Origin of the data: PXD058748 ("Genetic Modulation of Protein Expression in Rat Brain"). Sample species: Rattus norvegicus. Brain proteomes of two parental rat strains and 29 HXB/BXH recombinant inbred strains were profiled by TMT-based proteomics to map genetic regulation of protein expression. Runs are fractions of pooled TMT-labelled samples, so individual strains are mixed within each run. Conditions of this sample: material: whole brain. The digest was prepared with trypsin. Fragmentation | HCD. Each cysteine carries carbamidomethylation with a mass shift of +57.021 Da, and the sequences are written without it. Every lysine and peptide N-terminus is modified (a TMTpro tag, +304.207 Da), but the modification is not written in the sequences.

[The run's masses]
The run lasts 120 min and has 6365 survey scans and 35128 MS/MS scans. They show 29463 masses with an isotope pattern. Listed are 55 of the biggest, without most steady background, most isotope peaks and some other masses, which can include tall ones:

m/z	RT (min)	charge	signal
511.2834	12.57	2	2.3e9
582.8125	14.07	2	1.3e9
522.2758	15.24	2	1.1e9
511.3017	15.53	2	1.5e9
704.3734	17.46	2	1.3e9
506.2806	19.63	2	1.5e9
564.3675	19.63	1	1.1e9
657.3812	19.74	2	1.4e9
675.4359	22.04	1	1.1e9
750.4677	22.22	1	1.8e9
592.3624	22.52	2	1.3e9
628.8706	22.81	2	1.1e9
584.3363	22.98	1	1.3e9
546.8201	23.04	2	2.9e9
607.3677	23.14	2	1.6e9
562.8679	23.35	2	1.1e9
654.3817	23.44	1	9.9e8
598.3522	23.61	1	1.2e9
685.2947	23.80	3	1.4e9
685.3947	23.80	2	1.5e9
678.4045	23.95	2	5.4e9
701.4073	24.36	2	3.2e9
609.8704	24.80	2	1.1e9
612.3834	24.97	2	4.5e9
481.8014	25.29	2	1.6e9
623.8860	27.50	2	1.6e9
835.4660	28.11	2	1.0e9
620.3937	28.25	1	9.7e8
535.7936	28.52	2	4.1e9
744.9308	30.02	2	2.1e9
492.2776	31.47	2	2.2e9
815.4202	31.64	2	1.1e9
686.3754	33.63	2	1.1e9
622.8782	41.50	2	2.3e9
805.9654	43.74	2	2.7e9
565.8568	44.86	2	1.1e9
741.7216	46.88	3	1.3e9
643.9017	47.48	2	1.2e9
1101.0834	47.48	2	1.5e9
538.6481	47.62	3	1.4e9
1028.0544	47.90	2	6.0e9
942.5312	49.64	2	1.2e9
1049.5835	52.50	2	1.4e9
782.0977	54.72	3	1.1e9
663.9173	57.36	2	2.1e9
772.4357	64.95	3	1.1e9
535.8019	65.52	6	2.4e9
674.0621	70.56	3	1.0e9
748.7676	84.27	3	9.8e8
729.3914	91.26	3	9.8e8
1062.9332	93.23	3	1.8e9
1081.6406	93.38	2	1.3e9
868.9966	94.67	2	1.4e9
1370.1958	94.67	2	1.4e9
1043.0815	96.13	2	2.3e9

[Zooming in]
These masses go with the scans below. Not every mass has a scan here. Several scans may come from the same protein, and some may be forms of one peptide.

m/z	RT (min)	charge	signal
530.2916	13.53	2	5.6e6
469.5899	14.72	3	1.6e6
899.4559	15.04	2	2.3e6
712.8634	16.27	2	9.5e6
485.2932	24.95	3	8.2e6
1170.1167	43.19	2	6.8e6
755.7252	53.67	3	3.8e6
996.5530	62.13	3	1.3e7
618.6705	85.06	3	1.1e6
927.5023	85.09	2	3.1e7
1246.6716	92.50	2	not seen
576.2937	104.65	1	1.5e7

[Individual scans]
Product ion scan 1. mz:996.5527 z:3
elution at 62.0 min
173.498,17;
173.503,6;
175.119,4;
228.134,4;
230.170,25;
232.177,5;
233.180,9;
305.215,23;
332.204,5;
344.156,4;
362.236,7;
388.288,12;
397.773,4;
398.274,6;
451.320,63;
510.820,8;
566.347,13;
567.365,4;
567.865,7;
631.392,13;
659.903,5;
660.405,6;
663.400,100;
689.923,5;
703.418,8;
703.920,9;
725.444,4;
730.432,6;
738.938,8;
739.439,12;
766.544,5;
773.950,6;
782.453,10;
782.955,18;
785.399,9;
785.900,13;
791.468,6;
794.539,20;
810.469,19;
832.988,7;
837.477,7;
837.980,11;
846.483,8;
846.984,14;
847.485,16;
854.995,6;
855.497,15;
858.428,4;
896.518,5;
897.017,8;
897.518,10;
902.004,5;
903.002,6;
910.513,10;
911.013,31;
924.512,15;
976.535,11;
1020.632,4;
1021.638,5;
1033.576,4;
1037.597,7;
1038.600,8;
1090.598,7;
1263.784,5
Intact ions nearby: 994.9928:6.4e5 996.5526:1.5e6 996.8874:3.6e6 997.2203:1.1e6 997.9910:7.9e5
Rank 1: GKPELQGSASQQMLNFPDK [99%]
From: SWI/SNF related, matrix associated, actin dependent regulator of chromatin, subfamily c, member 2 (Smarcc2, D4A510)
Fragment ions: 228.134 internal LN, 305.215 intact tag, 332.204 y3 2+, 344.156 internal SQQ, 362.236 b1, 397.773 b2 2+, 451.320 y1, 510.820 b4 2+, 566.347 y2, 567.365 b5 2+, 631.392 b6 2+, 659.903 b7 2+, 660.405 b7 2+ isotope, 663.400 y3, 703.418 b8 2+, 703.920 b8 2+ isotope, 738.938 b9 2+, 739.439 b9 2+ isotope, 766.544 a2, 782.453 b10 2+, 782.955 b10 2+ isotope, 794.539 b2, 810.469 y4, 837.477 b11-H2O 2+, 837.980 b11-H2O 2+ isotope, 846.483 b11 2+, 846.984 b11 2+ isotope, 847.485 b11 2+ 2nd isotope, 902.004 b12-NH3 2+, 910.513 b12 2+, 924.512 y5, 1020.632 b4, 1021.638 b4 isotope, 1037.597 y6, 1038.600 y6 isotope

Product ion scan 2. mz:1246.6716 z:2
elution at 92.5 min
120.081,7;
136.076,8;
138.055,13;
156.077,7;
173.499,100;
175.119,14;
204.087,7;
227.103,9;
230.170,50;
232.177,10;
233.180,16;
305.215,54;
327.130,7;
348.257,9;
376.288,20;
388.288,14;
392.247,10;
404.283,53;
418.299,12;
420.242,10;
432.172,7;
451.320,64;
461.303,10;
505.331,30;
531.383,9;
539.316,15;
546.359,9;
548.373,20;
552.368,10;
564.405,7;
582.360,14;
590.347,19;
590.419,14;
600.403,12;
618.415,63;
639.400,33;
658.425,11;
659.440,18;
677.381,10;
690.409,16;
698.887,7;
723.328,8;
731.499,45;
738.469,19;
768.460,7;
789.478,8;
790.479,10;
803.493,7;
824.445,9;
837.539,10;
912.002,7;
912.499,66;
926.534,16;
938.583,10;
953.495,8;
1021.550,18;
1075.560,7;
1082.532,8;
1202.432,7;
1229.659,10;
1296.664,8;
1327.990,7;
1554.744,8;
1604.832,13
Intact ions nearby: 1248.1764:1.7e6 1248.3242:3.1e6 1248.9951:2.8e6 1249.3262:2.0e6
Rank 1: VGESFEETLEETVVSTK [99%]
From: Alpha-internexin (Ina, P23565)
Fragment ions: 120.081 imm F, 305.215 intact tag, 376.288 a1, 404.283 b1, 451.320 y1, 461.303 b2, 552.368 y2, 590.347 b3, 639.400 y3, 677.381 b4, 738.469 y4, 824.445 b5, 837.539 y5, 938.583 y6, 953.495 b6, 1082.532 b7, 1296.664 b9, 1554.744 b11

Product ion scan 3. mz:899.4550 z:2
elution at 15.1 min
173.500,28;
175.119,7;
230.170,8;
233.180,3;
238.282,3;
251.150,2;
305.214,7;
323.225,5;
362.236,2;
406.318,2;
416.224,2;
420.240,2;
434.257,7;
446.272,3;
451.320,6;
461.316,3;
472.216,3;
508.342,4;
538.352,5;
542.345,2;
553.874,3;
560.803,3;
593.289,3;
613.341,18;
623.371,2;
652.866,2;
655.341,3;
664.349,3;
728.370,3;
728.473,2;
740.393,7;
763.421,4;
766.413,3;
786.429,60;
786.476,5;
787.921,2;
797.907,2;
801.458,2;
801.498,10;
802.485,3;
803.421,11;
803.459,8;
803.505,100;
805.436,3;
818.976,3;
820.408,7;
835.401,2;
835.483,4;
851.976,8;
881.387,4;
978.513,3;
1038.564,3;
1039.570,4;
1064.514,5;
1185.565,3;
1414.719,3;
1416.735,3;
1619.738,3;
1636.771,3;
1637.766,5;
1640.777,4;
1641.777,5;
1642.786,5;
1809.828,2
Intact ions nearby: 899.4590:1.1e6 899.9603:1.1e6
Rank 1: EEQELHDIHSTR [90%]
From: Neuronal membrane glycoprotein M6-a (Gpm6a, Q812E9)
Fragment ions: 175.119 y1, 305.214 intact tag, 434.257 b1, 593.289 b7 2+, 613.341 y5, 728.370 y6, 820.408 b4, 978.513 y8, 1185.565 b7

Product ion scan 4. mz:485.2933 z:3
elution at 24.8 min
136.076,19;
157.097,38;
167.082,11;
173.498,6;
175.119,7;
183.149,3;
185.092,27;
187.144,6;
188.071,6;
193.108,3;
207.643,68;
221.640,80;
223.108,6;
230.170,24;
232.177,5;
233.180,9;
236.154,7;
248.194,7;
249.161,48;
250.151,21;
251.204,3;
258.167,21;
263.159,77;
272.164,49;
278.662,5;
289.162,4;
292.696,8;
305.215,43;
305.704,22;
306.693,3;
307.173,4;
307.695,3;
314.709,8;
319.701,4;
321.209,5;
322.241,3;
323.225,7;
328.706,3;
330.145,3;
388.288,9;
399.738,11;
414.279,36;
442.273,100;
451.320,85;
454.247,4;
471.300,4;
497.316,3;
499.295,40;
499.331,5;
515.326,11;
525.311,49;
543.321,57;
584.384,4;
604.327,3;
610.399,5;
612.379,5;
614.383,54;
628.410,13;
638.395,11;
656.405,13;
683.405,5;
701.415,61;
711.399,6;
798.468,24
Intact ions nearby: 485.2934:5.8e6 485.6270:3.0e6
Rank 1: HTLPSYK [98%]
From: PDZ domain-containing protein 8 (Pdzd8, D3ZXY2)
Fragment ions: 136.076 imm Y, 157.097 internal PS-CO, 167.082 internal PS-H2O, 185.092 internal PS, 221.640 b1 2+, 263.159 b2-H2O 2+, 272.164 b2 2+, 305.215 intact tag, 307.695 y2 2+, 319.701 b3-H2O 2+, 328.706 b3 2+, 399.738 y4 2+, 414.279 a1, 442.273 b1, 451.320 y1, 515.326 a2, 525.311 b2-H2O, 543.321 b2, 614.383 y2, 628.410 a3, 638.395 b3-H2O, 656.405 b3, 683.405 y3-H2O, 701.415 y3, 798.468 y4

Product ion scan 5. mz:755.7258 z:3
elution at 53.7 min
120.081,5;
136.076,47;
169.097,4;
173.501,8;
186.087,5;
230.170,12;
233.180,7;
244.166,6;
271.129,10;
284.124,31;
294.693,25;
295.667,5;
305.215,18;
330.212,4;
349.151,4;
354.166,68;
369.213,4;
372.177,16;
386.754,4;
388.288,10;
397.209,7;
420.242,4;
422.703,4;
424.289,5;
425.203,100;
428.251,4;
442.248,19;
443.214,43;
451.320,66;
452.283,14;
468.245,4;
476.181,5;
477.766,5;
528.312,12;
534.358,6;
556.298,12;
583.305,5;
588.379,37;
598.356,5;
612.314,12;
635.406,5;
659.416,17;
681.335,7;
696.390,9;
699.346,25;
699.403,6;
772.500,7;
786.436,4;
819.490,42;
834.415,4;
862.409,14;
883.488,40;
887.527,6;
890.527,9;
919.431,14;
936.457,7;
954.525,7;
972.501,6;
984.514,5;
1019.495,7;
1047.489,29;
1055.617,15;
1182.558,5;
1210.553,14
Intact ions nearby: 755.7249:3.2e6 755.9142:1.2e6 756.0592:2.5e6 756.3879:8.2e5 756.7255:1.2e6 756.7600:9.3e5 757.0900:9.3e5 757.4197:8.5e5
Rank 1: FCSYGQYPADLAHK [99%]
From: Adenomatous polyposis coli protein (Apc, P70478)
Fragment ions: 120.081 imm F, 136.076 imm Y, 284.124 internal PAD, 294.693 y2 2+, 305.215 intact tag, 330.212 y3 2+, 349.151 internal YGQ, 386.754 y4 2+, 397.209 internal PADL, 424.289 a1, 451.320 y1, 452.283 b1, 468.245 internal PADLA, 528.312 y7 2+, 588.379 y2, 612.314 b2, 659.416 y3, 681.335 b3-H2O, 699.346 b3, 772.500 y4, 834.415 a4, 862.409 b4, 887.527 y5, 919.431 b5, 1019.495 a6, 1047.489 b6, 1055.617 y7, 1182.558 a7, 1210.553 b7

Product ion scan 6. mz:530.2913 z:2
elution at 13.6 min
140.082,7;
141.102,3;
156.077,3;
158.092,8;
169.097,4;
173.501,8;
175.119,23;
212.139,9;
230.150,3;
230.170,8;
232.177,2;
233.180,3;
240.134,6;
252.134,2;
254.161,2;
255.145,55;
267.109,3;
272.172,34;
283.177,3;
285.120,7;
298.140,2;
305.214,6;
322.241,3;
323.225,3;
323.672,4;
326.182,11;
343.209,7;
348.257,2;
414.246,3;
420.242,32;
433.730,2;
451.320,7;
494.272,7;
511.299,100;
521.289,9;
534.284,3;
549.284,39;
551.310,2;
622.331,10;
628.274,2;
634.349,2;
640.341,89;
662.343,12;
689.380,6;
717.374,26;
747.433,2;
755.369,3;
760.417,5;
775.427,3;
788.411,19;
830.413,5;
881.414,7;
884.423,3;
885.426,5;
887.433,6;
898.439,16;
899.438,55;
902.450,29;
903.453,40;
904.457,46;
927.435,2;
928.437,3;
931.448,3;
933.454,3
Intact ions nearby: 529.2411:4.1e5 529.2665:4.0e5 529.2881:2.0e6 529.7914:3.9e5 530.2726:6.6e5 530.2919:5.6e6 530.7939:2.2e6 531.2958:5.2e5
Rank 1: DEPAAPR [99%]
From: PDZ and LIM domain protein 3 (Pdlim3, Q66HS7)
Fragment ions: 141.102 internal PA-CO, 158.092 y1-NH3, 169.097 internal PA, 175.119 y1, 240.134 internal PAA, 254.161 y2-H2O, 255.145 y2-NH3, 272.172 y2, 298.140 internal EPA, 305.214 intact tag, 326.182 y3-NH3, 343.209 y3, 414.246 y4, 420.242 b1, 494.272 y5-NH3, 511.299 y5, 521.289 p-H2O 2+, 549.284 b2, 622.331 y6-H2O, 640.341 y6, 689.380 a4, 717.374 b4, 760.417 a5, 788.411 b5

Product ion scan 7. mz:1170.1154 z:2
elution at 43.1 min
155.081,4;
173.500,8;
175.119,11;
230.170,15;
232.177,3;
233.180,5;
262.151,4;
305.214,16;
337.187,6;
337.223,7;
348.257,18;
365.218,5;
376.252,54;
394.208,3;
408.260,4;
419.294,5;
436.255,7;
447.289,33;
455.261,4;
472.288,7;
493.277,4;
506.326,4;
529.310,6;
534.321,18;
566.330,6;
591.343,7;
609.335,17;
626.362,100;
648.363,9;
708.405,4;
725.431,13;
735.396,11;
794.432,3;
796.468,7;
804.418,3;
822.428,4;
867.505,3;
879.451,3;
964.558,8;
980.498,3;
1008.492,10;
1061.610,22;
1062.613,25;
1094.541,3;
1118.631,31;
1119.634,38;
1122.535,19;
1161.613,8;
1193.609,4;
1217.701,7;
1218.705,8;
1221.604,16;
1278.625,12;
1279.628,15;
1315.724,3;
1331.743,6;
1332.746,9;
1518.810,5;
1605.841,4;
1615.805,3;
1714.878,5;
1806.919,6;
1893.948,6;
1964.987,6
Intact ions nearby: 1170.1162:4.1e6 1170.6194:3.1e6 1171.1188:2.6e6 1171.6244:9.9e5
Rank 1: AASGGSSGENVGPPAAVPGPLSR [99%]
From: Isoform 2 of Serine/threonine-protein kinase TAO2 (Taok2, Q9JLS3-2) (or a close relative)
Fragment ions: 155.081 internal GP, 175.119 y1, 262.151 y2, 305.214 intact tag, 337.187 internal PPAA, 348.257 a1, 365.218 internal PGPL, 376.252 b1, 419.294 a2, 436.255 internal PPAAV, 447.289 b2, 455.261 y4-NH3, 472.288 y4, 493.277 internal PAAVPG, 506.326 a3, 529.310 y5, 534.321 b3, 591.343 b4, 609.335 y6-NH3, 626.362 y6, 648.363 b5, 708.405 y7-NH3, 725.431 y7, 735.396 b6, 794.432 a7, 796.468 y8, 804.418 b7-H2O, 822.428 b7, 867.505 y9, 879.451 b8, 964.558 y10, 980.498 a9, 1008.492 b9, 1061.610 y11, 1062.613 y11 isotope, 1094.541 a10, 1118.631 y12, 1119.634 y12 isotope, 1122.535 b10, 1161.613 p-NH3 2+, 1193.609 a11, 1217.701 y13, 1218.705 y13 isotope, 1221.604 b11, 1278.625 b12, 1279.628 b12 isotope, 1331.743 y14, 1964.987 b20

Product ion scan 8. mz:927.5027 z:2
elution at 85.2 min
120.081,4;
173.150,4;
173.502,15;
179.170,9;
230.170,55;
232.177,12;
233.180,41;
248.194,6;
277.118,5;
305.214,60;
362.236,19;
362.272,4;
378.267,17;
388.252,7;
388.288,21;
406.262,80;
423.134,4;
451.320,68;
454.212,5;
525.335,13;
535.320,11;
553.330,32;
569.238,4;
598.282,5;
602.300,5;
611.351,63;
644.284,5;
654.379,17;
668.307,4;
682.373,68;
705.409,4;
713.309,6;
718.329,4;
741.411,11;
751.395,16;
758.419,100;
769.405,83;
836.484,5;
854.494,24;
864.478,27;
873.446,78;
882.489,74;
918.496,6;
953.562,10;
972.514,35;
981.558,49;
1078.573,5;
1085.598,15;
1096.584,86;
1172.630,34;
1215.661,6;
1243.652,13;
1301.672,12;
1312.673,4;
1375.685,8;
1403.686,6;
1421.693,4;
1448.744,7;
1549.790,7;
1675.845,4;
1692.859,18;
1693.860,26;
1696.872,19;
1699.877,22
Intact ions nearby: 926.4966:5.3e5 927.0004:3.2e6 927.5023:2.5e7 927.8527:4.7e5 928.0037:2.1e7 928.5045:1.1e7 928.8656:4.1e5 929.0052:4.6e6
Rank 1: TFESLVDFCK [99%]
From: Hydroxyacyl-coenzyme A dehydrogenase, mitochondrial (Hadh, Q9WVK7)
Fragment ions: 120.081 imm F, 277.118 internal FE, 305.214 intact tag, 378.267 a1, 406.262 b1, 423.134 internal DFC, 451.320 y1, 525.335 a2, 535.320 b2-H2O, 553.330 b2, 611.351 y2, 654.379 a3, 682.373 b3, 741.411 a4, 751.395 b4-H2O, 758.419 y3, 769.405 b4, 854.494 a5, 864.478 b5-H2O, 873.446 y4, 882.489 b5, 918.496 p-H2O 2+, 953.562 a6, 972.514 y5, 981.558 b6, 1078.573 b7-H2O, 1085.598 y6, 1096.584 b7, 1172.630 y7, 1215.661 a8, 1243.652 b8, 1301.672 y8, 1375.685 a9, 1403.686 b9, 1448.744 y9

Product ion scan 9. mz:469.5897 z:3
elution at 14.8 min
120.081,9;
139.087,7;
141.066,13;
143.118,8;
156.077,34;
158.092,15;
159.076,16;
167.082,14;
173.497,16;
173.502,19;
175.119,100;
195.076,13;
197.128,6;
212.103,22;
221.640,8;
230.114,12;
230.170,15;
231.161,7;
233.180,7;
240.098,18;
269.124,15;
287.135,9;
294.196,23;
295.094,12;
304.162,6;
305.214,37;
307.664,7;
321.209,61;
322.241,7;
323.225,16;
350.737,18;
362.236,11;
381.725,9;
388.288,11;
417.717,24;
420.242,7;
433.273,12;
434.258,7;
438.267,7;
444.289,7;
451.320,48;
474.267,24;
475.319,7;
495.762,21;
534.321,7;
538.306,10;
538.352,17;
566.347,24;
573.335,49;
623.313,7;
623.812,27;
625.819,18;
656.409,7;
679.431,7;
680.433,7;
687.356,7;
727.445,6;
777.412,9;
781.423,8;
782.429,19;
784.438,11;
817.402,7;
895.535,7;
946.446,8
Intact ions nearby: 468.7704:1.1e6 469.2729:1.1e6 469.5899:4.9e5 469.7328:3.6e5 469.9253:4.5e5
Rank 1: REEDVGIER [95%]
From: Zinc finger CCCH type containing 13 (Zc3h13, E9PSN4)
Fragment ions: 158.092 y1-NH3, 175.119 y1, 231.161 b1 2+, 287.135 y2-NH3, 304.162 y2, 305.214 intact tag, 417.717 b4 2+, 474.267 y4, 495.762 b6 2+, 573.335 y5, 817.402 y7, 946.446 y8

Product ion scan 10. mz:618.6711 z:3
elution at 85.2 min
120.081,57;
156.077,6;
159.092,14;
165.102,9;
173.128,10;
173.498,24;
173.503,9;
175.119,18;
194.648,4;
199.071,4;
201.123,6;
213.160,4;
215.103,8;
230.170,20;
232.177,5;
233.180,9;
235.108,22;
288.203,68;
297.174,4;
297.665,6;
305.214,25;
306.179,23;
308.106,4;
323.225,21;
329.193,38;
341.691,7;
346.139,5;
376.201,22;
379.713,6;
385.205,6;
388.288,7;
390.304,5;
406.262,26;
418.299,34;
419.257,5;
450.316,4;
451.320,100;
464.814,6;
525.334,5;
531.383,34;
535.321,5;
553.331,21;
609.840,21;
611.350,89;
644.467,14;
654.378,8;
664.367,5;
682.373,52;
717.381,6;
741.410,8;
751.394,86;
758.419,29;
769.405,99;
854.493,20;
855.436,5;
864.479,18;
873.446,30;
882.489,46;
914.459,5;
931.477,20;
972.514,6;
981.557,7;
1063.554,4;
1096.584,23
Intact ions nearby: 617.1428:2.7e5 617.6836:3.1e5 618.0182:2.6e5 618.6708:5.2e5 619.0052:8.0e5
Same neutral mass as scan 8, in a different charge state and at about the same time. Shared peaks include that scan's b5, b6, b7, y1, y2, y3, y4 and y5.
Rank 1: TFESLVDFCK [99%]
From: Hydroxyacyl-coenzyme A dehydrogenase, mitochondrial (Hadh, Q9WVK7)
Fragment ions: 120.081 imm F, 173.128 internal SL-CO, 201.123 internal SL, 213.160 internal LV, 215.103 internal VD, 297.665 y2-NH3 2+, 305.214 intact tag, 306.179 y2 2+, 308.106 internal FC, 379.713 y3 2+, 406.262 b1, 451.320 y1, 525.334 a2, 535.321 b2-H2O, 553.331 b2, 611.350 y2, 654.378 a3, 664.367 b3-H2O, 682.373 b3, 741.410 a4, 751.394 b4-H2O, 758.419 y3, 769.405 b4, 854.493 a5, 855.436 y4-H2O, 864.479 b5-H2O, 873.446 y4, 882.489 b5, 972.514 y5, 981.557 b6, 1096.584 b7

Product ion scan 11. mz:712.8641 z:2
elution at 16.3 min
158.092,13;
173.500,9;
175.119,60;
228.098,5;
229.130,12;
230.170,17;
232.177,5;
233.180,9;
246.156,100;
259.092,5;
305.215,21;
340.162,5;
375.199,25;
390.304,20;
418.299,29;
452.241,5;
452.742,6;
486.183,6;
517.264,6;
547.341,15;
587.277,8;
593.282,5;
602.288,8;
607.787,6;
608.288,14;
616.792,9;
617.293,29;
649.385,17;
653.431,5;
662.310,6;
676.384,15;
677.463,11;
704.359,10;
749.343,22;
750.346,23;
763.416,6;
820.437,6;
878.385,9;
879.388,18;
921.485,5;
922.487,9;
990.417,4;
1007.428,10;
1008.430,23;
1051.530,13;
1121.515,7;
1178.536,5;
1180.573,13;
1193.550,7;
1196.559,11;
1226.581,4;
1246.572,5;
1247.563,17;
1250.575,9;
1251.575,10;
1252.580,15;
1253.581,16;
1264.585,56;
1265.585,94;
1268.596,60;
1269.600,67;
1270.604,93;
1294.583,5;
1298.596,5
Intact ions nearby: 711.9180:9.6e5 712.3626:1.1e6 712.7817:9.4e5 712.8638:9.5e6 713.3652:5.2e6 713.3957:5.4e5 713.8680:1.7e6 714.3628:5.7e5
Rank 1: IEESGTEEAR [99%]
From: SWI/SNF related, matrix associated, actin dependent regulator of chromatin, subfamily c, member 2 (Smarcc2, D4A510)
Fragment ions: 158.092 y1-NH3, 175.119 y1, 229.130 y2-NH3, 246.156 y2, 305.215 intact tag, 375.199 y3, 390.304 a1, 418.299 b1, 547.341 b2, 587.277 y5-H2O, 662.310 y6, 676.384 b3, 749.343 y7, 763.416 b4, 820.437 b5, 878.385 y8, 921.485 b6, 1007.428 y9

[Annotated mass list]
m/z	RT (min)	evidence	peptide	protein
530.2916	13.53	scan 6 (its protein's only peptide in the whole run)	DEPAAPR	Pdlim3 (rests on one peptide)
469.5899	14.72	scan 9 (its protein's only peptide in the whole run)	REEDVGIER	Zc3h13 (rests on one peptide)
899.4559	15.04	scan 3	EEQELHDIHSTR	Gpm6a
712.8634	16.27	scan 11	IEESGTEEAR	Smarcc2
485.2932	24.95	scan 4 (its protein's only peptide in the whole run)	HTLPSYK	Pdzd8 (rests on one peptide)
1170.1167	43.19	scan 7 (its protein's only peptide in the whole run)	AASGGSSGENVGPPAAVPGPLSR	Taok2 (or a close relative) (rests on one peptide)
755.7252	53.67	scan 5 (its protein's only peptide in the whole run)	FCSYGQYPADLAHK	Apc (rests on one peptide)
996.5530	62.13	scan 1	GKPELQGSASQQMLNFPDK	Smarcc2
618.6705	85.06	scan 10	TFESLVDFCK	Hadh
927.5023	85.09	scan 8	TFESLVDFCK	Hadh
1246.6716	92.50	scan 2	VGESFEETLEETVVSTK	Ina
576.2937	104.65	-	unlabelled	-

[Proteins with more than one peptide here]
- Scans 1 and 11: 2 peptides of SWI/SNF related, matrix associated, actin dependent regulator of chromatin, subfamily c, member 2 (Smarcc2, D4A510). These scans cover residues 577-595 and 782-791 of its 1247 residues.